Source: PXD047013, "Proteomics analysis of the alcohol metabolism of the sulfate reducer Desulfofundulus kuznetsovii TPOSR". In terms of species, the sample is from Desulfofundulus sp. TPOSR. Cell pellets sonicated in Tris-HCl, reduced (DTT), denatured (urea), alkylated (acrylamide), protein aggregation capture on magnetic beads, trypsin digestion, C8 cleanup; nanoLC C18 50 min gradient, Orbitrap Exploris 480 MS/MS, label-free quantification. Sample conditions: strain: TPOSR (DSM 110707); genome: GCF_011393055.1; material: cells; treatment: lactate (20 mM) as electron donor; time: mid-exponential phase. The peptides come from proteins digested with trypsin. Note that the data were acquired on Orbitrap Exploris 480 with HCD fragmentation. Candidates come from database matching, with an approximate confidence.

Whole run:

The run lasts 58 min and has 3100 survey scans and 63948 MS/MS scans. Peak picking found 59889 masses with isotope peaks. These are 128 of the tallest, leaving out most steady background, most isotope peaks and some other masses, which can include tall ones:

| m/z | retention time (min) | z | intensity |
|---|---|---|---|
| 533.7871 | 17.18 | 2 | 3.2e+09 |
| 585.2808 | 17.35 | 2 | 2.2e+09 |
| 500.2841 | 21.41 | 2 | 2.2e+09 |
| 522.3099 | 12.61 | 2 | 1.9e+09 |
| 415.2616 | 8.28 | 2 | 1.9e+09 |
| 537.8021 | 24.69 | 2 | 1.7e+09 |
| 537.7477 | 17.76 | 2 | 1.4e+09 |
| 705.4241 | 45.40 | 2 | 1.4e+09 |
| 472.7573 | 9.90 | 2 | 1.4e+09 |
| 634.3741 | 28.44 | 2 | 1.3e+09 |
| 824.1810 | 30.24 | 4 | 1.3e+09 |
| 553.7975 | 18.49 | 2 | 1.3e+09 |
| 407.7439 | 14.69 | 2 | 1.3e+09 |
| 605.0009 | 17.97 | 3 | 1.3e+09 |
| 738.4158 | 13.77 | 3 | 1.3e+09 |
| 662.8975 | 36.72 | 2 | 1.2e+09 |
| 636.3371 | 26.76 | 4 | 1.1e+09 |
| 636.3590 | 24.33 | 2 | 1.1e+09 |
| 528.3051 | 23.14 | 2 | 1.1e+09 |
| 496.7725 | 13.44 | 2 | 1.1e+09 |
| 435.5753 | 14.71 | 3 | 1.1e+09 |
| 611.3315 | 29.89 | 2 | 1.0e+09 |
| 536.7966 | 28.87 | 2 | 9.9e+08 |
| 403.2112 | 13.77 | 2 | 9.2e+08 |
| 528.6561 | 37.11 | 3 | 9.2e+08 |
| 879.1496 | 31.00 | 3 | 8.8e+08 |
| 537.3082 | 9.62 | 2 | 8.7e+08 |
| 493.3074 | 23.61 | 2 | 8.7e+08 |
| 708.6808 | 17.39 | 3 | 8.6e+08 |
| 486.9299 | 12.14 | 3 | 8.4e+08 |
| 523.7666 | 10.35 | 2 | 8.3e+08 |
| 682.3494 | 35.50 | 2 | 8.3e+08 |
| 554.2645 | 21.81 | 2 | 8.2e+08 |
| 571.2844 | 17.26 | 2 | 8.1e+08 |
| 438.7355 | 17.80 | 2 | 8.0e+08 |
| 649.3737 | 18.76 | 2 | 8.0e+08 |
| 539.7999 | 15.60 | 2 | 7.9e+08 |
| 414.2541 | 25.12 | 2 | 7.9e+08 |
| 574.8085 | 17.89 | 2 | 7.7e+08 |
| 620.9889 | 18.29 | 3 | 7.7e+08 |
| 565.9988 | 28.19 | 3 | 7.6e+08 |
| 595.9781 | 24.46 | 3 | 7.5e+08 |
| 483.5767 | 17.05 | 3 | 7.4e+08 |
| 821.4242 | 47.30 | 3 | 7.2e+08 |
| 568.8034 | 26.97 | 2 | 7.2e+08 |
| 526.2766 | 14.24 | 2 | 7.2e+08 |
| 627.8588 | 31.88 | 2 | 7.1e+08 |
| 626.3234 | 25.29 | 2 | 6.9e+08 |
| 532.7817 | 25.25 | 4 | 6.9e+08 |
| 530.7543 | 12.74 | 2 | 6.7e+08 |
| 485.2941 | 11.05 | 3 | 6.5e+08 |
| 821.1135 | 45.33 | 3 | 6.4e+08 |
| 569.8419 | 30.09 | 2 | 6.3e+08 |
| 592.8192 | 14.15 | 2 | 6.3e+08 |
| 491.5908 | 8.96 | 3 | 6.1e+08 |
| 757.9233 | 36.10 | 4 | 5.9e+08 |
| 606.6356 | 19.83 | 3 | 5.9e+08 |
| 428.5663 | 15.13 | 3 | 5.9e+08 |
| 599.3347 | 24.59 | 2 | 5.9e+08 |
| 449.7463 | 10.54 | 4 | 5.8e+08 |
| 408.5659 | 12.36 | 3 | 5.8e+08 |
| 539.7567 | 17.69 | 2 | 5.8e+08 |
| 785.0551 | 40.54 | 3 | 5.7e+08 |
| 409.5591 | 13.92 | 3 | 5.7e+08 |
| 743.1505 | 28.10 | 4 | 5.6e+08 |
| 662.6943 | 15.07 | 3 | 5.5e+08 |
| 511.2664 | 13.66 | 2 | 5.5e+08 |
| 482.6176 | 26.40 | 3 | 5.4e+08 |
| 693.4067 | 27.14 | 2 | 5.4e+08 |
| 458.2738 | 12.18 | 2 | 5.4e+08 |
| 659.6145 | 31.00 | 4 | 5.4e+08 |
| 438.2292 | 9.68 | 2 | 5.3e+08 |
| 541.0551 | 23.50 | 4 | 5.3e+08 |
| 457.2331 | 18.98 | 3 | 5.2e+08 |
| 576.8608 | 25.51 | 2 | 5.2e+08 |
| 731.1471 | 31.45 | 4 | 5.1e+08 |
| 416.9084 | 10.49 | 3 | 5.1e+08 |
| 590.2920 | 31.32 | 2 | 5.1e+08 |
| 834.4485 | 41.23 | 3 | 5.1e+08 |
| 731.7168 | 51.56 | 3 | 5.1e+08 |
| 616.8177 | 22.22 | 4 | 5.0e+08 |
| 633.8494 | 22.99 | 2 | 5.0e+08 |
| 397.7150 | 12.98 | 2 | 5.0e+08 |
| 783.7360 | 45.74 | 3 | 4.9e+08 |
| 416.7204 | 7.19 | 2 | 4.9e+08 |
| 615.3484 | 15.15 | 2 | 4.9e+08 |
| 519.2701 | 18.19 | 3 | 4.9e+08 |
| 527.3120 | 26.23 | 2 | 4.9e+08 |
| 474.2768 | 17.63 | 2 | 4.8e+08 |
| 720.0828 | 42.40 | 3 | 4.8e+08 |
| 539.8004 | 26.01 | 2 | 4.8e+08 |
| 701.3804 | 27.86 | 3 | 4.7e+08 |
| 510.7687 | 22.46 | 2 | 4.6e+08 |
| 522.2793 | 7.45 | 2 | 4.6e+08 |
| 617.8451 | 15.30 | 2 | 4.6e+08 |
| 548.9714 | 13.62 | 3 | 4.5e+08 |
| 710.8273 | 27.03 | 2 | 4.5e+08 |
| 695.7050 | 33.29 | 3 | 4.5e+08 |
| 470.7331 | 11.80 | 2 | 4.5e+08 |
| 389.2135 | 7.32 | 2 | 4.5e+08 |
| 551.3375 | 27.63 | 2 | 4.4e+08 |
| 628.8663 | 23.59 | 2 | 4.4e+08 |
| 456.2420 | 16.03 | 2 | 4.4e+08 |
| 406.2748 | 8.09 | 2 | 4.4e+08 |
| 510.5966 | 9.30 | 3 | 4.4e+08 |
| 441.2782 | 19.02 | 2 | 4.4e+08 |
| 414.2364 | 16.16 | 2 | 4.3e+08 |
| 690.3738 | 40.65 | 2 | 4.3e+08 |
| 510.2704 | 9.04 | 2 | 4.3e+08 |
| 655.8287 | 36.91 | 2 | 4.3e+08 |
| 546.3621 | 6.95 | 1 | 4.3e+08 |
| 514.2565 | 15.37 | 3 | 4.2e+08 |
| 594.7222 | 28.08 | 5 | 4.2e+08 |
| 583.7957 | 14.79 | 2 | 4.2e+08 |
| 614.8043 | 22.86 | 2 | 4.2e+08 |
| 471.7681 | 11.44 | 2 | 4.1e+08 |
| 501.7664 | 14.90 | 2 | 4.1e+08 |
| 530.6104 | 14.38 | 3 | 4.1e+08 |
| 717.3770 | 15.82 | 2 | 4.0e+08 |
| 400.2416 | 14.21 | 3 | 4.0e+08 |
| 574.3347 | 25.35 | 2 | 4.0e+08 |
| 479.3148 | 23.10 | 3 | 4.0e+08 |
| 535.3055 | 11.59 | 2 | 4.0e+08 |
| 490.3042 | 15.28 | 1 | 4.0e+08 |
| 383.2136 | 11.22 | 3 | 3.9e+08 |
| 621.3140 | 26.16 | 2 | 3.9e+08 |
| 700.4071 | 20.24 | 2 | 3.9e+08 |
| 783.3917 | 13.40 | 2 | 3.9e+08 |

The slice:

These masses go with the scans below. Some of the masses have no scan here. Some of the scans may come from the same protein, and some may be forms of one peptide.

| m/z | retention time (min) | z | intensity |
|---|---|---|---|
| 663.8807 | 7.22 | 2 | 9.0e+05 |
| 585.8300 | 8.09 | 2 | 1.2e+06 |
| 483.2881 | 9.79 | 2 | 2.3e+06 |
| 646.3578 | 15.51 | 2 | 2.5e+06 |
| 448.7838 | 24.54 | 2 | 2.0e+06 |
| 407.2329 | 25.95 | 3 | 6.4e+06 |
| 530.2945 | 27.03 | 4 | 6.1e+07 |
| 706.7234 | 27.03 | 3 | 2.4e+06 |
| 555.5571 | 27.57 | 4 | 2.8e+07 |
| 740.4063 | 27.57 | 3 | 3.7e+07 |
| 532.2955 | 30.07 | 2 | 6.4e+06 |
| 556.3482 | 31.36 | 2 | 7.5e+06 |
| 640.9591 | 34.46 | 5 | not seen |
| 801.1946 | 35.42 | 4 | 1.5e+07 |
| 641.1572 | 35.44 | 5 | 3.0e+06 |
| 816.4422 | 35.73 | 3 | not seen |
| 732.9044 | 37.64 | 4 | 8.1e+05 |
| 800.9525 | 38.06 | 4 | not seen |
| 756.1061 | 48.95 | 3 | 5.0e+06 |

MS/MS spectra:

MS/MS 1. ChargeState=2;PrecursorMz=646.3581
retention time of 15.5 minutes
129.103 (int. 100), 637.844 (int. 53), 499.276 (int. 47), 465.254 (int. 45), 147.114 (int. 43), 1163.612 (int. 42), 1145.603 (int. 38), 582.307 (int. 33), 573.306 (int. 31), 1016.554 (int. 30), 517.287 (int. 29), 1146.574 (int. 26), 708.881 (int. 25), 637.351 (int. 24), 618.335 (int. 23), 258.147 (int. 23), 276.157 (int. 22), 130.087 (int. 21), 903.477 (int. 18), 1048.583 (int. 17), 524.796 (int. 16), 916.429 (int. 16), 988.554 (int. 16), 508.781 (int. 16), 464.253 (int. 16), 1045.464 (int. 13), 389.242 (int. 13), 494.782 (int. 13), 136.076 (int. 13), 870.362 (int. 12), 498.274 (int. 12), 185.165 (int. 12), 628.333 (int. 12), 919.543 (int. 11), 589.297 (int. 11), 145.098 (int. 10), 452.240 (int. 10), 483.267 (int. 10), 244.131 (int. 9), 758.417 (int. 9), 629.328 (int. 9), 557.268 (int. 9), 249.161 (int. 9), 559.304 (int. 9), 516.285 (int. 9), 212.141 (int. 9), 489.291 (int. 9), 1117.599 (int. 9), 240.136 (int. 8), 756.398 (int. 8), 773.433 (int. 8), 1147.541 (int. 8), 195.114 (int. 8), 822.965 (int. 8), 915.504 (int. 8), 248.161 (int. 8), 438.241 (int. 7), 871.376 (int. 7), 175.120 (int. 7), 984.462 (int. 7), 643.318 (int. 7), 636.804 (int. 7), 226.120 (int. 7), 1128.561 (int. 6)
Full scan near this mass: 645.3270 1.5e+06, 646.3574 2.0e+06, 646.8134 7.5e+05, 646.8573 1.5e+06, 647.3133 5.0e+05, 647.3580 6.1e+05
What each peak is:
mz,ion
147.114,y1 +K
276.157,y2 +E
389.242,y3 +L
919.543,y7
1048.583,y8 +E
524.796,y8++
1163.612,y9 +D
582.307,y9++
244.131,b2 +KD
643.318,b5 +ENR
756.398,b6 +L
903.477,b7 +F
452.240,b7++
1016.554,b8 +L
508.781,b8++
1145.603,b9 +E
573.306,b9++
129.103,y1-H2O
130.087,y1-NH3
258.147,y2-H2O
516.285,y8-NH3++
1146.574,y9-NH3
226.120,b2-H2O
1128.561,b9-NH3
1117.599,a9
637.351,precursor-H2O++
637.844,precursor-NH3++
Ranking: {"KDENRLFLEK": "very strong"}
Source protein: Histidinol-phosphate aminotransferase (hisC, A0A1M6IUU5, Desulfofundulus thermosubterraneus)

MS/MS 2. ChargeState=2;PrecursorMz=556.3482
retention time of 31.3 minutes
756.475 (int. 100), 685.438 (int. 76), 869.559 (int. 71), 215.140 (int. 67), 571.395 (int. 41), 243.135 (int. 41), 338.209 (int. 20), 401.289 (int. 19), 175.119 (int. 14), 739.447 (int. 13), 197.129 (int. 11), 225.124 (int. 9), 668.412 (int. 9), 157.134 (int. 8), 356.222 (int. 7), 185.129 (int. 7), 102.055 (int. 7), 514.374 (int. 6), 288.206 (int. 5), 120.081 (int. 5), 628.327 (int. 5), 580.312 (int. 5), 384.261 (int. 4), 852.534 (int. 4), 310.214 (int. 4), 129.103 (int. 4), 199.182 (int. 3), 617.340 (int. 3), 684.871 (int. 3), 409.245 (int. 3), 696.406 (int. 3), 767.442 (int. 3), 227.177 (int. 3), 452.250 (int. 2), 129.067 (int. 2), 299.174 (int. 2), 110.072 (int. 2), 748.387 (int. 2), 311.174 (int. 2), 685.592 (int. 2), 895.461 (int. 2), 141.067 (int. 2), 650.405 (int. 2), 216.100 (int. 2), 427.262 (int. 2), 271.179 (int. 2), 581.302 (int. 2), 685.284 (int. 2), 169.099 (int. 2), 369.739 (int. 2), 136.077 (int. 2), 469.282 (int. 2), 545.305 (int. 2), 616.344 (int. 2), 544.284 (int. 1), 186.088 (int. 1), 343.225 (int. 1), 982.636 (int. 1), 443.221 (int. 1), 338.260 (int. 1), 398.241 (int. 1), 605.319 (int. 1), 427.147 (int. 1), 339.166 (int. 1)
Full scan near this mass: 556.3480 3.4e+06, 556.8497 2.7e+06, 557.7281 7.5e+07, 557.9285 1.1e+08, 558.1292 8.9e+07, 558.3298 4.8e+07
What each peak is:
mz,ion
175.119,y1 +R
288.206,y2 +I
401.289,y3 +L
514.374,y4 +I
571.395,y5 +G
685.438,y6 +N
343.225,y6++
756.475,y7 +A
869.559,y8 +L
982.636,y9 +L
243.135,b2 +EL
356.222,b3 +L
271.179,y2-NH3
384.261,y3-NH3
668.412,y6-NH3
739.447,y7-NH3
852.534,y8-NH3
225.124,b2-H2O
338.209,b3-H2O
409.245,b4-H2O
580.312,b6-H2O
102.055,a1
215.140,a2
157.134,internal LA-CO
185.129,internal LA
186.088,internal AN
199.182,internal LL-CO
227.177,internal LL
299.174,internal LAN
398.241,internal NGIL
Ranking: {"ELLANGILIR": "very strong"}
Source protein: Histidinol-phosphate aminotransferase (hisC, A0A1M6IUU5, Desulfofundulus thermosubterraneus)

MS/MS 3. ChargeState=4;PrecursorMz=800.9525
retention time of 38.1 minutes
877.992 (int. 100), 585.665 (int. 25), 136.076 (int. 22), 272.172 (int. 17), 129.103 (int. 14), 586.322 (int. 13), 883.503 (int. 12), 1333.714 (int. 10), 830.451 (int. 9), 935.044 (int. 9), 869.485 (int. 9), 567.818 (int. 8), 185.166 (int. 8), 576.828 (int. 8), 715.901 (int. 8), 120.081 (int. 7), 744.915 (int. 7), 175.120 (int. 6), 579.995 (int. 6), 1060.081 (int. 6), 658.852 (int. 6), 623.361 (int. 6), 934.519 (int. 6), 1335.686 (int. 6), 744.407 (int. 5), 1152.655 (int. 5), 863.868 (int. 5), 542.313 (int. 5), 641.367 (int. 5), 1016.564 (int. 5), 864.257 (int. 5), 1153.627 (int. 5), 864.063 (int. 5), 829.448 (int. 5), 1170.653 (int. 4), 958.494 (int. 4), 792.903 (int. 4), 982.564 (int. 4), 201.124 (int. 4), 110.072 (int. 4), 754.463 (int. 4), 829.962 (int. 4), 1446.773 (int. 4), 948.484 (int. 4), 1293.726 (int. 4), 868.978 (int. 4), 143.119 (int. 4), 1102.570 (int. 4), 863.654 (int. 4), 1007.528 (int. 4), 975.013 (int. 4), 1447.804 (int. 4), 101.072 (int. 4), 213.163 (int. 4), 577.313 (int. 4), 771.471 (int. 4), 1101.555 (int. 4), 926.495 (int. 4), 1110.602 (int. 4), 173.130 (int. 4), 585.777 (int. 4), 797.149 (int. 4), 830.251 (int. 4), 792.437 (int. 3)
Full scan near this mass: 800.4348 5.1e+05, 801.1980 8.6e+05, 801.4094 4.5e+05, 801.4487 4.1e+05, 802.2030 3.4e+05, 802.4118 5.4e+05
What each peak is:
mz,ion
175.120,y1 +R
1293.726,y11
715.901,y12++ +H
744.407,y13++ +G
829.448,y15++ +GI
877.992,y16++ +P
585.665,y16+++
934.519,y17++ +I
623.361,y17+++
641.367,b6
754.463,b7 +I
883.503,b8 +E
982.564,b9 +V
542.313,b10++ +T
1170.653,b11 +S
1333.714,b12 +Y
1446.773,b13 +I
868.978,y16-H2O++
869.485,y16-NH3++
1007.528,y18-NH3++
1152.655,b11-H2O
1153.627,b11-NH3
576.828,b11-H2O++
577.313,b11-NH3++
658.852,b12-NH3++
792.437,b15-NH3++
173.130,internal VT-CO
201.124,internal VT
101.072,immonium Q
110.072,immonium H
136.076,immonium Y
744.915,y13++ isotope
Ranking: {"VRLTNGIEVTSYIPGIGHNLQEHSVVLVR": "strong"}
Source protein: Small ribosomal subunit protein uS12 (rpsL, A0A1M6LZD3, Desulfofundulus thermosubterraneus)

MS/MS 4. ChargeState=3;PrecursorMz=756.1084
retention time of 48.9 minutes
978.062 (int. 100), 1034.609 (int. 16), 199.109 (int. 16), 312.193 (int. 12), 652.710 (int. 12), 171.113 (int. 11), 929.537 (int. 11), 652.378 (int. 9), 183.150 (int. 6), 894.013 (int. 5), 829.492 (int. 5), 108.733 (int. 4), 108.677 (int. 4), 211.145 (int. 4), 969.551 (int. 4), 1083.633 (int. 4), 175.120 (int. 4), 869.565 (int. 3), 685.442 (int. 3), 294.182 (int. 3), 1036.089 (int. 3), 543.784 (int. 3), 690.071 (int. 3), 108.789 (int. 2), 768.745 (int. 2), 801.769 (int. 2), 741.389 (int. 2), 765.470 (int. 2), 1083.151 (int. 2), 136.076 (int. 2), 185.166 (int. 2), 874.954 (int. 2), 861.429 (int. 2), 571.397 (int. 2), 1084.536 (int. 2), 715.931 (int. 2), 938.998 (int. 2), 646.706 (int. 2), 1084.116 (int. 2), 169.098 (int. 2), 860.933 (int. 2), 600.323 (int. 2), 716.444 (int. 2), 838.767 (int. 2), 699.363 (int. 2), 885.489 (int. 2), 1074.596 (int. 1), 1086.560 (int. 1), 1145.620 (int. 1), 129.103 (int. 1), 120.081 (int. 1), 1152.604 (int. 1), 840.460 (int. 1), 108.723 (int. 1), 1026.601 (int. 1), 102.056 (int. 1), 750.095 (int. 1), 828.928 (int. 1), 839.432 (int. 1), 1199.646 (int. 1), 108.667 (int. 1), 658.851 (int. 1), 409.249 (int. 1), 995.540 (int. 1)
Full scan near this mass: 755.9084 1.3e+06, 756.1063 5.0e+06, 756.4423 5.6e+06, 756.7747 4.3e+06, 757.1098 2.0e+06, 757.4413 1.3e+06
Against scan 2, the neutral mass is about 1154.62 Da heavier. Shared peaks include scan 2's y1, y5, y6 and y8.
What each peak is:
mz,ion
175.120,y1 +R
571.397,y5
685.442,y6 +N
869.565,y8 +LA
715.931,y12++
765.470,y13++ +V
829.492,y14++ +Q
894.013,y15++ +E
929.537,y16++ +A
978.062,y17++ +P
652.378,y17+++
1034.609,y18++ +L
690.071,y18+++
1083.151,y19++ +P
199.109,b2 +TP
312.193,b3 +L
409.249,b4 +P
699.363,b12++
885.489,y15-NH3++
969.551,y17-NH3++
1074.596,y19-NH3++
294.182,b3-H2O
171.113,a2
750.095,precursor-H2O+++
169.098,internal PA
183.150,internal PL-CO
211.145,internal PL
102.056,immonium E
136.076,immonium Y
652.710,y17+++ isotope
Ranking: {"TPLPAEQVYRELLANGILIR": "very strong"}
Source protein: Histidinol-phosphate aminotransferase (hisC, A0A1M6IUU5, Desulfofundulus thermosubterraneus)

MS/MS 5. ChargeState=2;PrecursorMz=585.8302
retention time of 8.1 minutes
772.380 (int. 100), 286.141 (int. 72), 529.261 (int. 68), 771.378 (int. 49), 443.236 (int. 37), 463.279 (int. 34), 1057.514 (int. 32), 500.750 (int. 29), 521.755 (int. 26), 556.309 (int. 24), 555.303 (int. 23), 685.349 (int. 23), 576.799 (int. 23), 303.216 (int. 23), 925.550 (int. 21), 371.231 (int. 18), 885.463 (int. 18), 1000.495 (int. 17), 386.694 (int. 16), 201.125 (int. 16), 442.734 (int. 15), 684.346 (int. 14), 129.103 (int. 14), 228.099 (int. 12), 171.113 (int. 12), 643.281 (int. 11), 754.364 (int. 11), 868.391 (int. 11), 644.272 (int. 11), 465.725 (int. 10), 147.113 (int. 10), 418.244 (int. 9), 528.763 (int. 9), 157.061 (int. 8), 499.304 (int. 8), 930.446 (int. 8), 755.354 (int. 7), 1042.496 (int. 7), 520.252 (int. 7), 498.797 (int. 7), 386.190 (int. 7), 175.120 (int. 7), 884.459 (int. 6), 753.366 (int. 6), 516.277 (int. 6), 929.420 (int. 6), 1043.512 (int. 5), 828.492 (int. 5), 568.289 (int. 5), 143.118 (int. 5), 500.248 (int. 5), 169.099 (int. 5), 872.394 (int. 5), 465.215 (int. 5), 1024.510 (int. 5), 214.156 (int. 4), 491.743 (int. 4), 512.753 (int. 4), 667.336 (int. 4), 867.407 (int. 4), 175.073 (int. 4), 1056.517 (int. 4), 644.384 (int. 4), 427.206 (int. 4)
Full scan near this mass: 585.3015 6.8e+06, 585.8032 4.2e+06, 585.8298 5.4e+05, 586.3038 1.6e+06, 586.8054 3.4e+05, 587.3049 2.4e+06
What each peak is:
mz,ion
147.113,y1 +K
516.277,y5
644.384,y6 +K
828.492,y8 +AL
925.550,y9 +P
463.279,y9++
498.797,y10++ +A
175.073,b2 +SS
129.103,y1-H2O
157.061,b2-H2O
228.099,b3-H2O
Ranking: {"SSAPALKGSPQK": "strong"}
Source protein: Small ribosomal subunit protein uS12 (rpsL, A0A1M6LZD3, Desulfofundulus thermosubterraneus)
Further peaks fit a co-eluting peptide: LGDISEHDRK [z=2] - b2 171.113, b3 286.141, y2 303.216, y3 418.244, y4 555.303, y5 684.346, y6 771.378, y7 884.459, y9 1056.517

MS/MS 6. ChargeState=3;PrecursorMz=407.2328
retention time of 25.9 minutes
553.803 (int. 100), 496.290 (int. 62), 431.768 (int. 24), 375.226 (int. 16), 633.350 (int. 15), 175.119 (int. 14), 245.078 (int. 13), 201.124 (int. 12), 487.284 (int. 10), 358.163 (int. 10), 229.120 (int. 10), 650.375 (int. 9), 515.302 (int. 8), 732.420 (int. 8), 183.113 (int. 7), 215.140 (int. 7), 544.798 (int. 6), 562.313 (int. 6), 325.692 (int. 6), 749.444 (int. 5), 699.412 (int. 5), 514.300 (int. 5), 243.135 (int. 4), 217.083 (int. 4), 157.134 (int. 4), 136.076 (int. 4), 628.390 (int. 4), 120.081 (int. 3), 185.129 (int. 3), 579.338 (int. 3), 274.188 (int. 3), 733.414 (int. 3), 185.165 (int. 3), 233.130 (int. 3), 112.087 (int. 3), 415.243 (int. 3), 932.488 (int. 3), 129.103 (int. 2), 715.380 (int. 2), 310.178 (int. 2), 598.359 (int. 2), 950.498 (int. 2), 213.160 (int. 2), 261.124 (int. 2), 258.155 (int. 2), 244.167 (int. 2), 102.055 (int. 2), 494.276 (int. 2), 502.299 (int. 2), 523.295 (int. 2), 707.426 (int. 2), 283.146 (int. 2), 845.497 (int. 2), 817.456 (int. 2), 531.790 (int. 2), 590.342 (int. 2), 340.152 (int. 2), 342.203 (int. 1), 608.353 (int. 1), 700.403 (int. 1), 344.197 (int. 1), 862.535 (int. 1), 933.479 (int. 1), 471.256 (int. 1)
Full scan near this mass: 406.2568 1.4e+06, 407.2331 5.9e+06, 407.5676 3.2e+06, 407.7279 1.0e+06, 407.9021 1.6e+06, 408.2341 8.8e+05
What each peak is:
mz,ion
175.119,y1 +R
579.338,y4 +FTR
650.375,y5 +A
325.692,y5++
749.444,y6 +V
375.226,y6++
862.535,y7 +L
431.768,y7++
496.290,y8++ +E
553.803,y9++ +D
229.120,b2 +LD
358.163,b3 +E
415.243,y3-NH3
562.313,y4-NH3
633.350,y5-NH3
732.420,y6-NH3
845.497,y7-NH3
487.284,y8-H2O++
544.798,y9-H2O++
340.152,b3-H2O
201.124,a2
185.165,internal LV-CO
213.160,internal LV
215.140,internal EL-CO
217.083,internal DE-CO
243.135,internal EL
245.078,internal DE
258.155,internal TR
342.203,internal ELV
102.055,immonium E
112.087,immonium R-NH3
120.081,immonium F
Ranking: {"LDELVAFTRR": "very strong"}
Source protein: Anthranilate phosphoribosyltransferase (trpD, A0A1M6HGI6, Desulfofundulus thermosubterraneus)

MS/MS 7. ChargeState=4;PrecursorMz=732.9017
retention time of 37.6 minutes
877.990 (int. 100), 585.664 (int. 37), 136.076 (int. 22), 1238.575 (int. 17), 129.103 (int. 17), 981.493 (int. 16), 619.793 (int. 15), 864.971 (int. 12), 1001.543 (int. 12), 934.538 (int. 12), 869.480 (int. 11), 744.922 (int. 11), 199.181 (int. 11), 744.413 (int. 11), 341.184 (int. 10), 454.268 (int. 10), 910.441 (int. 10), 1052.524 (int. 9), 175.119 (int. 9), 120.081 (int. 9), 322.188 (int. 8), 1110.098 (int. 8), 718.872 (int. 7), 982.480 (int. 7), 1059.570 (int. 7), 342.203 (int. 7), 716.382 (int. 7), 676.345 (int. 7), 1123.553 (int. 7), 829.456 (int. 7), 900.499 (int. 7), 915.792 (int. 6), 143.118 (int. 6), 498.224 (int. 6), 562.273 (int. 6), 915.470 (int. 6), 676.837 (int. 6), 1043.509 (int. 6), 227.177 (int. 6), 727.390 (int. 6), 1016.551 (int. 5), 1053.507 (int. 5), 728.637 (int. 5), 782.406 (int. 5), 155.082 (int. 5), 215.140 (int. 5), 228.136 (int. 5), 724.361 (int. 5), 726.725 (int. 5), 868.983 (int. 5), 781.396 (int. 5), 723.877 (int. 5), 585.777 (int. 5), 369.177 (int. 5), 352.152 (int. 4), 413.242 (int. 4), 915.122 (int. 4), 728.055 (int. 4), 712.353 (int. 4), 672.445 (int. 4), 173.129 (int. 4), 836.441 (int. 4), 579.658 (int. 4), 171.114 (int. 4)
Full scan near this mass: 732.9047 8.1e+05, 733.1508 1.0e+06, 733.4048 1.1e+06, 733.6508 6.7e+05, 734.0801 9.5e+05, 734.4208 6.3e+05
What each peak is:
mz,ion
175.119,y1 +R
672.445,y6
744.413,y13++
829.456,y15++ +GI
877.990,y16++ +P
585.664,y16+++
934.538,y17++ +I
1059.570,y19++ +SY
1110.098,y20++ +T
215.140,b2 +LT
369.177,b4 +N[Ammonia-loss]G
868.983,y16-H2O++
869.480,y16-NH3++
352.152,b4-NH3
1043.509,b10-H2O
341.184,a4
728.637,precursor-NH3++++
143.118,internal GI-CO
155.082,internal PG
171.114,internal GI
228.136,internal NL
342.203,internal IEV
136.076,immonium Y
Ranking: {"LTN[Ammonia-loss]GIEVTSYIPGIGHNLQEHSVVLVR": "weak"}
Source protein: Small ribosomal subunit protein uS12 (rpsL, A0A1M6LZD3, Desulfofundulus thermosubterraneus), if the peptide is right

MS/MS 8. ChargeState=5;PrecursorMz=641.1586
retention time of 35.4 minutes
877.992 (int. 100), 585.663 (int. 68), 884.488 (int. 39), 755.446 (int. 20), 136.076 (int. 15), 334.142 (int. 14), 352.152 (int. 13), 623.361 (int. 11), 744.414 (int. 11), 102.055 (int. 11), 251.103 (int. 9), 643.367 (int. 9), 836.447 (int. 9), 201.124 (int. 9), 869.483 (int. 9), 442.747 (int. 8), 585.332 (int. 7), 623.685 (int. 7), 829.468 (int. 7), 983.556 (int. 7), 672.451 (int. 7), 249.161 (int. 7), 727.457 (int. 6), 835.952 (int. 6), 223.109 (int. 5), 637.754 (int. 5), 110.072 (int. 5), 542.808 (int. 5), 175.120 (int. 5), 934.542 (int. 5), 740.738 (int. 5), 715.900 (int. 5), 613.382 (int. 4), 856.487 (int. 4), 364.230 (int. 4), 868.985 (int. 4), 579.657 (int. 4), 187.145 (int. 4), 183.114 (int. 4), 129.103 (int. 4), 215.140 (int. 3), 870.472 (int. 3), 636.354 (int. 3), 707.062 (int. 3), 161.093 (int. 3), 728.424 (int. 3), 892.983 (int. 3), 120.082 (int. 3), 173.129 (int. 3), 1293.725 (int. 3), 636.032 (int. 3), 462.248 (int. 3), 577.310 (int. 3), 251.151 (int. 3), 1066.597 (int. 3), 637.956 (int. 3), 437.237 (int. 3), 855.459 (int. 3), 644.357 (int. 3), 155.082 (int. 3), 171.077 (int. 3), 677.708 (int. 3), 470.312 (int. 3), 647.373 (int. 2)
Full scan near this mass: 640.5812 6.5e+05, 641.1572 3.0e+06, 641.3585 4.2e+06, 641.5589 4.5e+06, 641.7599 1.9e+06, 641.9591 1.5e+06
Against scan 3, this peptide measures about 0.98 Da heavier. The peaks in common include that scan's y1, y11, y12++, y13++, y16++, y16+++ and y17+++. Shifted by that mass, divided by the ion's charge: that scan's b7 to 755.446, b8 to 884.488, b9 to 983.556, b10++ to 542.808.
What each peak is:
mz,ion
175.120,y1 +R
672.451,y6
1066.597,y9 +QEH
1293.725,y11 +NL
647.373,y11++
715.900,y12++ +H
744.414,y13++ +G
829.468,y15++ +GI
877.992,y16++ +P
585.663,y16+++
934.542,y17++ +I
623.361,y17+++
677.708,y18+++ +Y
470.312,b4
585.332,b5 +N[Deamidated]
755.446,b7 +GI
884.488,b8 +E
442.747,b8++
983.556,b9 +V
542.808,b10++ +T
868.985,y16-H2O++
869.483,y16-NH3++
120.082,b2-NH3++
577.310,b11-H2O++
637.754,precursor-NH3^5
155.082,internal PG
173.129,internal VT-CO
183.114,internal VT-H2O
187.145,internal LT-CO
201.124,internal VT
215.140,internal LT
223.109,internal SY-CO
251.103,internal SY
334.142,internal TSY-H2O
352.152,internal TSY
462.248,internal PGIGH
102.055,immonium E
110.072,immonium H
136.076,immonium Y
637.956,precursor-NH3^5 isotope
Ranking: {"VRLTN[Deamidated]GIEVTSYIPGIGHNLQEHSVVLVR": "very strong"}
Source protein: Small ribosomal subunit protein uS12 (rpsL, A0A1M6LZD3, Desulfofundulus thermosubterraneus)

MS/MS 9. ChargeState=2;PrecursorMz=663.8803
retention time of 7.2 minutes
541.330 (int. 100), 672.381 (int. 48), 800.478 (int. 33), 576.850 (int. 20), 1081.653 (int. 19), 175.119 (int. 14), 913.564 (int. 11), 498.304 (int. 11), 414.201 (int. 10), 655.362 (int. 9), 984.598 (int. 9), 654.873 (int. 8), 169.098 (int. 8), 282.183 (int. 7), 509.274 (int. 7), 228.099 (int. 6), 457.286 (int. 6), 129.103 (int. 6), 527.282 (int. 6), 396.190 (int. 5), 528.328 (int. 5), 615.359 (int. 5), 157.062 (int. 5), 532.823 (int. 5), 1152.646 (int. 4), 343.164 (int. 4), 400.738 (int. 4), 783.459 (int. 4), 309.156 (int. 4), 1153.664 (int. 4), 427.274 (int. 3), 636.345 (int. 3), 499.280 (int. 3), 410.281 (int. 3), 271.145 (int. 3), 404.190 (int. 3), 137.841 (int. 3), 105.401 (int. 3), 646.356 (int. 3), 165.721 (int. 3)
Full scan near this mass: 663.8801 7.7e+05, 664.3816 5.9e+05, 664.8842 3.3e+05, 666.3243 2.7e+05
Compared with scan 5, the neutral mass is about 156.10 Da heavier. Moved by the same mass, divided by the ion's charge: that scan's y5 to 672.381 (y6 here), y6 to 800.478 (y7 here), y8 to 984.598 (y9 here), y9 to 1081.653 (y10 here), y9++ to 541.330 (y10++ here).
What each peak is:
mz,ion
175.119,y1 +R
528.328,y4 +PQK
615.359,y5 +S
672.381,y6 +G
800.478,y7 +K
400.738,y7++
913.564,y8 +L
457.286,y8++
984.598,y9 +A
1081.653,y10 +P
541.330,y10++
576.850,y11++ +A
343.164,b4
414.201,b5 +A
527.282,b6 +L
1152.646,b12
783.459,y7-NH3
532.823,y10-NH3++
157.062,b2-H2O
228.099,b3-H2O
396.190,b5-H2O
509.274,b6-H2O
654.873,precursor-H2O++
655.362,precursor-NH3++
169.098,internal AP
282.183,internal PAL
410.281,internal PALK
Ranking: {"SSAPALKGSPQKR": "very strong"}
Source protein: Small ribosomal subunit protein uS12 (rpsL, A0A1M6LZD3, Desulfofundulus thermosubterraneus)

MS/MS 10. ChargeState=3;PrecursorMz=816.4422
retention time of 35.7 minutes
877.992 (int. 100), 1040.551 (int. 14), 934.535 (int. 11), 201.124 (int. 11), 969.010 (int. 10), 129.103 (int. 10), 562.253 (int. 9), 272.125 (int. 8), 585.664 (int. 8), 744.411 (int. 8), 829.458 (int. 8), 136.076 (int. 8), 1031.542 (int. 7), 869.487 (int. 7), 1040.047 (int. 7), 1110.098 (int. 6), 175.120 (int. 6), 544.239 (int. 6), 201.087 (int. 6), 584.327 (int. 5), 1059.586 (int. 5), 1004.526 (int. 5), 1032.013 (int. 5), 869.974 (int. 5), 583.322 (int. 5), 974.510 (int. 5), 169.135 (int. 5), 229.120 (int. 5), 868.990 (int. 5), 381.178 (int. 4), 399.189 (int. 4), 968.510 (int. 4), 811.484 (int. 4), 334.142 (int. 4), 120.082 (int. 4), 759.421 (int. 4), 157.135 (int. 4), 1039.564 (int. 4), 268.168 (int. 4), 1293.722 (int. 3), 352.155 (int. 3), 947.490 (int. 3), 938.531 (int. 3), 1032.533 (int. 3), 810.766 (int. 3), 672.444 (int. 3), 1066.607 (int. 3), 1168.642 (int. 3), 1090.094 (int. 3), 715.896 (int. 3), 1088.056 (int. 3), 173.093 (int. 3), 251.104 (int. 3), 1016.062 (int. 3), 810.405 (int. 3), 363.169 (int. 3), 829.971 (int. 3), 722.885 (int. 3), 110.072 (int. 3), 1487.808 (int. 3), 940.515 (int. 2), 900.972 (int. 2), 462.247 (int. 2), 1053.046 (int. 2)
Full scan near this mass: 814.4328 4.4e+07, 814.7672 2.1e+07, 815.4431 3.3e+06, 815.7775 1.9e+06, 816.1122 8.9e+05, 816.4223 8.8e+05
Compared with scan 3, this peptide measures about 753.48 Da lighter. The peaks in common include that scan's y1, y11, y12++, y13++, y15++, y16++ and y17++.
What each peak is:
mz,ion
175.120,y1 +R
672.444,y6
938.531,y8 +EH
1066.607,y9 +Q
1293.722,y11 +NL
715.896,y12++ +H
1487.808,y13 +G
744.411,y13++
829.458,y15++ +GI
877.992,y16++ +P
934.535,y17++ +I
1016.062,y18++ +Y
1059.586,y19++ +S
1110.098,y20++ +T
229.120,b2 +EV
868.990,y16-H2O++
869.487,y16-NH3++
399.189,b4-H2O
562.253,b5-H2O
201.124,a2
810.766,precursor-NH3+++
251.104,internal SY
268.168,internal IPG
334.142,internal TSY-H2O
352.155,internal TSY
462.247,internal PGIGH
110.072,immonium H
136.076,immonium Y
Ranking: {"EVTSYIPGIGHNLQEHSVVLVR": "very strong"}
Source protein: Small ribosomal subunit protein uS12 (rpsL, A0A1M6LZD3, Desulfofundulus thermosubterraneus)

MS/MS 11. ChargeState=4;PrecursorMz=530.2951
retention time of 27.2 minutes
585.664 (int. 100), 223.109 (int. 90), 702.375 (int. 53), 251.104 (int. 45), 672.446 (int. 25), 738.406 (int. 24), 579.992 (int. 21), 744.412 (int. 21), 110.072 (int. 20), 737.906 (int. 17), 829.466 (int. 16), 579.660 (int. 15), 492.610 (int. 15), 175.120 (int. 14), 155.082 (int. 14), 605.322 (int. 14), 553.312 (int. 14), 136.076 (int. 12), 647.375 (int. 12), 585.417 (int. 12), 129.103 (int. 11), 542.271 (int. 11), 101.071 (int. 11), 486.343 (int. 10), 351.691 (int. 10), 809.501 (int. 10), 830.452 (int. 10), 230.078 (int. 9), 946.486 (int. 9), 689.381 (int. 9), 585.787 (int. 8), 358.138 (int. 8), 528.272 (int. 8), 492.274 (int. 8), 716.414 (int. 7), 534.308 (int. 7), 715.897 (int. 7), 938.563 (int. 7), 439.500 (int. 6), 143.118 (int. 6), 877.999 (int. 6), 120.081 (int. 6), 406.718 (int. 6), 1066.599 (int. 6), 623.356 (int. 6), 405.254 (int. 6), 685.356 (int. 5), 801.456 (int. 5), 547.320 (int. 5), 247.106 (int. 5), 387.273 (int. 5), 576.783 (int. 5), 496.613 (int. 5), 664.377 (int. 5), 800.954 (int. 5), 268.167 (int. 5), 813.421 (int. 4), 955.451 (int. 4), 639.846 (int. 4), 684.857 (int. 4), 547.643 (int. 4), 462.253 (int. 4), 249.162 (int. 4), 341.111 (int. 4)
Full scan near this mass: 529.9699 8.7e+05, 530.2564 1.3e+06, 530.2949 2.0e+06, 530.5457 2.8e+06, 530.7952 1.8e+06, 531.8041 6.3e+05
Relative to scan 10, the neutral mass is about 329.15 Da lighter. Recurring here: scan 10's y1, y6, y9, y12++, y13++, y15++ and y16++.
What each peak is:
mz,ion
175.120,y1 +R
387.273,y3 +LV
486.343,y4 +V
585.417,y5 +V
672.446,y6 +S
809.501,y7 +H
405.254,y7++
938.563,y8 +E
1066.599,y9 +Q
647.375,y11++ +NL
715.897,y12++ +H
744.412,y13++ +G
496.613,y13+++
800.954,y14++ +I
534.308,y14+++
829.466,y15++ +G
553.312,y15+++
877.999,y16++ +P
585.664,y16+++
439.500,y16++++
623.356,y17+++ +I
251.104,b2 +SY
223.109,a2
155.082,internal PG
268.167,internal IPG
101.071,immonium Q
110.072,immonium H
136.076,immonium Y
801.456,y14++ isotope
Ranking: {"SYIPGIGHNLQEHSVVLVR": "very strong"}
Source protein: Small ribosomal subunit protein uS12 (rpsL, A0A1M6LZD3, Desulfofundulus thermosubterraneus)

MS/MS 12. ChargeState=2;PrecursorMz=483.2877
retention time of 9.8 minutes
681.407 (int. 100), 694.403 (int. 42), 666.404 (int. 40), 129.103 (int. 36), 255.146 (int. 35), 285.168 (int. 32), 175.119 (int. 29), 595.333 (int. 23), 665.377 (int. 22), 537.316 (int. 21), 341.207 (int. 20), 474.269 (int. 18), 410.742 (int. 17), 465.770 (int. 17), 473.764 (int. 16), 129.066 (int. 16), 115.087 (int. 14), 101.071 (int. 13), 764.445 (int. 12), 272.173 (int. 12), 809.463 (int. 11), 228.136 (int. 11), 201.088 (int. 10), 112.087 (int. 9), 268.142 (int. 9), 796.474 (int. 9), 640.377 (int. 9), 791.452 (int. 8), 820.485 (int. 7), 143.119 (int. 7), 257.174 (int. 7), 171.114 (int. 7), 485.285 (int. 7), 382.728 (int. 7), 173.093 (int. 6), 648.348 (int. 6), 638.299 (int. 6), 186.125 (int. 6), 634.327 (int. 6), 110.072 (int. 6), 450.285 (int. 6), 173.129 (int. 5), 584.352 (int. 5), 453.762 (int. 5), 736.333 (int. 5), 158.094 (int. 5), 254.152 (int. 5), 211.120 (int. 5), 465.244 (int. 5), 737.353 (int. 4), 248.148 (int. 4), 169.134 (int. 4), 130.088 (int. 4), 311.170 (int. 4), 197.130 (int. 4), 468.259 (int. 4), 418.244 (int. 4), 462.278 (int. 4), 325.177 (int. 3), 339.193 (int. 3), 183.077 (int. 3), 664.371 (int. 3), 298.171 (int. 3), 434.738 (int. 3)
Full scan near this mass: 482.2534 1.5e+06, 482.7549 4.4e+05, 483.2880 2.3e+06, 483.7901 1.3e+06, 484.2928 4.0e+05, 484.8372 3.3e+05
What each peak is:
mz,ion
175.119,y1 +R
272.173,y2 +P
485.285,y4 +NV
584.352,y5 +V
681.407,y6 +P
341.207,y6++
129.066,b2 +GA
285.168,b3 +R
595.333,b6 +PVN
298.171,b6++
694.403,b7 +V
791.452,b8 +P
158.094,y1-NH3
255.146,y2-NH3
468.259,y4-NH3
820.485,y7-NH3
410.742,y7-NH3++
268.142,b3-NH3
339.193,b7-NH3++
101.071,a2
257.174,a3
666.404,a7
169.134,internal PV-CO
197.130,internal PV
311.170,internal PVN
112.087,immonium R-NH3
Ranking: {"GARPVNVPR": "very strong"}
Source protein: Histidinol-phosphate aminotransferase (hisC, A0A1M6IUU5, Desulfofundulus thermosubterraneus)

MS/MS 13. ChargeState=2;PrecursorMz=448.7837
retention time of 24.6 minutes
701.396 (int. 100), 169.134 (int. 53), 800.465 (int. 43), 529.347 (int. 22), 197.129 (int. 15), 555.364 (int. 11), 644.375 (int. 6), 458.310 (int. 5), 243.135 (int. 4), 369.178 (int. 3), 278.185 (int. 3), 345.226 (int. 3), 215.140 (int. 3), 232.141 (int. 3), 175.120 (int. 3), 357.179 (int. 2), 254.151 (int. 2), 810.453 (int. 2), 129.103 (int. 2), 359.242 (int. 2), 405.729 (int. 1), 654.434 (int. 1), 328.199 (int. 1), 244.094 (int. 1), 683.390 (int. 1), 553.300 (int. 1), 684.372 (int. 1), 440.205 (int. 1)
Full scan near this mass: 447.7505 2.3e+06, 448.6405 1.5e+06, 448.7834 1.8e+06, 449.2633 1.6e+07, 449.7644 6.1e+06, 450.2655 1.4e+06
What each peak is:
mz,ion
175.120,y1 +R
359.242,y3 +IA
458.310,y4 +V
555.364,y5 +P
278.185,y5++
654.434,y6 +V
243.135,b2 +EL
215.140,a2
Ranking: {"ELVPVIAR": "strong"}
Source protein: Anthranilate phosphoribosyltransferase (trpD, A0A1M6HGI6, Desulfofundulus thermosubterraneus)

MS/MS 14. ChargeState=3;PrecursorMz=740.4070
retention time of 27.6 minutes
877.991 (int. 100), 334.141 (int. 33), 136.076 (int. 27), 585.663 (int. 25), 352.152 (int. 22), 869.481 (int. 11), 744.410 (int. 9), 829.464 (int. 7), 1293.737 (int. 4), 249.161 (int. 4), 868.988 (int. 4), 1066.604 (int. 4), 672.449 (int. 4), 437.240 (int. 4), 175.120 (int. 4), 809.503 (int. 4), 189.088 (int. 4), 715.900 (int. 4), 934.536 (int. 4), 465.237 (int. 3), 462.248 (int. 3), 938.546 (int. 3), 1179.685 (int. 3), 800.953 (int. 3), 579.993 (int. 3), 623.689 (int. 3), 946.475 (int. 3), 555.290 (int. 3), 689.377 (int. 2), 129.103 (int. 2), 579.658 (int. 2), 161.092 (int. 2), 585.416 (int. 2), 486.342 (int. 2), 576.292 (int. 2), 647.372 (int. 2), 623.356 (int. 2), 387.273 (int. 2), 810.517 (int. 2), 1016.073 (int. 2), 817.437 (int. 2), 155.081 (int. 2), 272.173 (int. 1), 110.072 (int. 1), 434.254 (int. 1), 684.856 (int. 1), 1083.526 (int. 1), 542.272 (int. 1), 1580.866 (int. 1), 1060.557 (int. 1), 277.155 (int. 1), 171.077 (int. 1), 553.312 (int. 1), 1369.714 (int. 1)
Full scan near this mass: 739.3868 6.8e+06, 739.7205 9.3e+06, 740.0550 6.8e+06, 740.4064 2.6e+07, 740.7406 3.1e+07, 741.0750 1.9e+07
Against scan 11, the neutral mass is about 101.05 Da heavier. Shared peaks include scan 11's y9, y11++, y12++, y13++, y14++, y15++, y16++ and y17+++. Moved by the same mass: that scan's b2 to 352.152 (b3 here).
What each peak is:
mz,ion
175.120,y1 +R
387.273,y3 +LV
486.342,y4 +V
585.416,y5 +V
672.449,y6 +S
809.503,y7 +H
938.546,y8 +E
1066.604,y9 +Q
1179.685,y10 +L
1293.737,y11 +N
647.372,y11++
715.900,y12++ +H
744.410,y13++ +G
800.953,y14++ +I
829.464,y15++ +G
877.991,y16++ +P
934.536,y17++ +I
623.356,y17+++
1016.073,y18++ +Y
189.088,b2 +TS
352.152,b3 +Y
465.237,b4 +I
868.988,y16-H2O++
869.481,y16-NH3++
171.077,b2-H2O
334.141,b3-H2O
161.092,a2
437.240,a4
155.081,internal PG
249.161,internal YI-CO
277.155,internal YI
462.248,internal PGIGH
576.292,internal PGIGHN
110.072,immonium H
136.076,immonium Y
623.689,y17+++ isotope
Ranking: {"TSYIPGIGHNLQEHSVVLVR": "very strong"}
Source protein: Small ribosomal subunit protein uS12 (rpsL, A0A1M6LZD3, Desulfofundulus thermosubterraneus)

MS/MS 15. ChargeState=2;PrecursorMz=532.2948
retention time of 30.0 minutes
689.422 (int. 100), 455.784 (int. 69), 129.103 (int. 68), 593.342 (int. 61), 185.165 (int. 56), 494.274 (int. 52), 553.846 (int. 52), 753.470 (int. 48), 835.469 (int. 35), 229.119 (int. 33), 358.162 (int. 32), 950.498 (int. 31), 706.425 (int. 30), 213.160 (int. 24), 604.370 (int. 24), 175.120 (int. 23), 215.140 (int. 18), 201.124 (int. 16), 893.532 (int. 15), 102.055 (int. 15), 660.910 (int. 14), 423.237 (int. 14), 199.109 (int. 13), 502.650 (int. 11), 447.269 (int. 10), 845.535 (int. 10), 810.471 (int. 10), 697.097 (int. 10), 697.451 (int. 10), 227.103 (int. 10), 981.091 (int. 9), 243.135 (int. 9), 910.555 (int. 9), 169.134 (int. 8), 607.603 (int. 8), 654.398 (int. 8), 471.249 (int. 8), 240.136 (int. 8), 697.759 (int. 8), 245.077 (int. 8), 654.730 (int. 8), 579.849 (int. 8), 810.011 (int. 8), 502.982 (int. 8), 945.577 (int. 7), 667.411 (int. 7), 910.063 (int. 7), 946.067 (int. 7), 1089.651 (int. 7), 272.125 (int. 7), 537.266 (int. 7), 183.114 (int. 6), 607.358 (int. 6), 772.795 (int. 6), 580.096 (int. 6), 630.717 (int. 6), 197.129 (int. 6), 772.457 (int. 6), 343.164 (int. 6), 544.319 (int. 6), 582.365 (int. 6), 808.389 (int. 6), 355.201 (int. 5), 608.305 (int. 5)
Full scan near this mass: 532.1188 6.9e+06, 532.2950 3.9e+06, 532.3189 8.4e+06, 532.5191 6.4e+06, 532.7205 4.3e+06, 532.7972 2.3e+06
Compared with scan 6, the neutral mass is about 156.10 Da lighter. The peaks in common include that scan's b2, b3 and y1. Shifted by that mass: that scan's y4 to 423.237 (y3 here), y5 to 494.274 (y4 here), y6 to 593.342 (y5 here), y7 to 706.425 (y6 here).
What each peak is:
mz,ion
175.120,y1 +R
423.237,y3 +FT
494.274,y4 +A
593.342,y5 +V
706.425,y6 +L
835.469,y7 +E
950.498,y8 +D
229.119,b2 +LD
358.162,b3 +E
471.249,b4 +L
201.124,a2
102.055,immonium E
Ranking: {"LDELVAFTR": "very strong"}
Source protein: Anthranilate phosphoribosyltransferase (trpD, A0A1M6HGI6, Desulfofundulus thermosubterraneus)

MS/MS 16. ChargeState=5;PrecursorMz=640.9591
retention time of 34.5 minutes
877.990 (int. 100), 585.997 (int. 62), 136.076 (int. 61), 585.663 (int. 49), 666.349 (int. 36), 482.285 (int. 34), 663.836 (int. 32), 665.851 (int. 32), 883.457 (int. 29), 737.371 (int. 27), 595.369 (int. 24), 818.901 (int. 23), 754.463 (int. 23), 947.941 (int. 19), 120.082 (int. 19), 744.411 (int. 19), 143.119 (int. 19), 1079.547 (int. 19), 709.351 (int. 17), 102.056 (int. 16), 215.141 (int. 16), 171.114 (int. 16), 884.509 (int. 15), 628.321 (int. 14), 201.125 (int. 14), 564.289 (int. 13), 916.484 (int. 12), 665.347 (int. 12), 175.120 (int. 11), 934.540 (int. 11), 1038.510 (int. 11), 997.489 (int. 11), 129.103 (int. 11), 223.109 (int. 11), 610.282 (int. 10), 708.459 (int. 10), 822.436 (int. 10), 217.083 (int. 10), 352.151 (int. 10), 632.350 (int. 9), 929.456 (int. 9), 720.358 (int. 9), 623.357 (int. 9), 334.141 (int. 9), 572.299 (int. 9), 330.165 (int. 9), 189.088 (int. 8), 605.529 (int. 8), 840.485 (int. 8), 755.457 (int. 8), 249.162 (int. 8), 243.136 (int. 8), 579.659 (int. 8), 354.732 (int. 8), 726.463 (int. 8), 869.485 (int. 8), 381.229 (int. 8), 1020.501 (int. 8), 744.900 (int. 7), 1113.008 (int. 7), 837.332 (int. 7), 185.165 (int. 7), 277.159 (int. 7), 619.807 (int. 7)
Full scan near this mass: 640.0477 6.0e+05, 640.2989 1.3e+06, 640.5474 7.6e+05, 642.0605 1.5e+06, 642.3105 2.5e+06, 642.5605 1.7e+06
Same neutral mass as scan 3, in a different charge state, but 4 min earlier. Shared peaks include that scan's b7, y1, y13++, y16++, y16+++, y17++ and y17+++.
What each peak is:
mz,ion
175.120,y1 +R
744.411,y13++
877.990,y16++ +PGI
585.663,y16+++
934.540,y17++ +I
623.357,y17+++
754.463,b7
869.485,y16-NH3++
120.082,b2-NH3++
726.463,a7
330.165,internal EVT
334.141,internal TSY-H2O
352.151,internal TSY
102.056,immonium E
136.076,immonium Y
585.997,y16+++ isotope
Ranking: {"VRLTNGIEVTSYIPGIGHNLQEHSVVLVR": "weak"}
Source protein: Small ribosomal subunit protein uS12 (rpsL, A0A1M6LZD3, Desulfofundulus thermosubterraneus), if the peptide is right

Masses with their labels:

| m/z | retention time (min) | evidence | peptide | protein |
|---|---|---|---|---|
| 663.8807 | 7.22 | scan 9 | SSAPALKGSPQKR | rpsL |
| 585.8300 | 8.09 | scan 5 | SSAPALKGSPQK | rpsL |
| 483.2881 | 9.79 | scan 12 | GARPVNVPR | hisC |
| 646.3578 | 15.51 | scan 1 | KDENRLFLEK | hisC |
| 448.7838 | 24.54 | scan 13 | ELVPVIAR | trpD |
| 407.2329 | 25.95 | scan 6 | LDELVAFTRR | trpD |
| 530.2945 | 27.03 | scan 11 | SYIPGIGHNLQEHSVVLVR | rpsL |
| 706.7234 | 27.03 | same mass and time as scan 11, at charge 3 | SYIPGIGHNLQEHSVVLVR | rpsL |
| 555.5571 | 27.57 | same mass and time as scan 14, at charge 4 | TSYIPGIGHNLQEHSVVLVR | rpsL |
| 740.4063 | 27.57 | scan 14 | TSYIPGIGHNLQEHSVVLVR | rpsL |
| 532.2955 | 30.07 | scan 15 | LDELVAFTR | trpD |
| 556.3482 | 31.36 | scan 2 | ELLANGILIR | hisC |
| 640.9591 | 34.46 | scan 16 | VRLTNGIEVTSYIPGIGHNLQEHSVVLVR (uncertain) | rpsL, if the peptide is right |
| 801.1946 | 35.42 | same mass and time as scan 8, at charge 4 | VRLTN[Deamidated]GIEVTSYIPGIGHNLQEHSVVLVR | rpsL |
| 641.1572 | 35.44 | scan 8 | VRLTN[Deamidated]GIEVTSYIPGIGHNLQEHSVVLVR | rpsL |
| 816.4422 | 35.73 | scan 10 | EVTSYIPGIGHNLQEHSVVLVR | rpsL |
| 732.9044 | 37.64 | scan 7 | LTN[Ammonia-loss]GIEVTSYIPGIGHNLQEHSVVLVR (only a guess) | rpsL, if the peptide is right |
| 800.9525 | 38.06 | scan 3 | VRLTNGIEVTSYIPGIGHNLQEHSVVLVR | rpsL |
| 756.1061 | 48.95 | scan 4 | TPLPAEQVYRELLANGILIR | hisC |

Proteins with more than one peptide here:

- Scans 1, 2, 4 and 12: 4 peptides of Histidinol-phosphate aminotransferase (hisC, A0A1M6IUU5, Desulfofundulus thermosubterraneus). These scans cover residues 125-133, 304-323 and 341-350 of its 357 residues.
- Scans 3, 5, 8, 9, 10, 11 and 14: 6 peptides of Small ribosomal subunit protein uS12 (rpsL, A0A1M6LZD3, Desulfofundulus thermosubterraneus). These scans cover residues 19-31 and 55-83 of its 124 residues. Scans 7 and 16 may belong here too.
- Scans 6, 13 and 15: 3 peptides of Anthranilate phosphoribosyltransferase (trpD, A0A1M6HGI6, Desulfofundulus thermosubterraneus). These scans cover residues 198-205 and 327-336 of its 344 residues.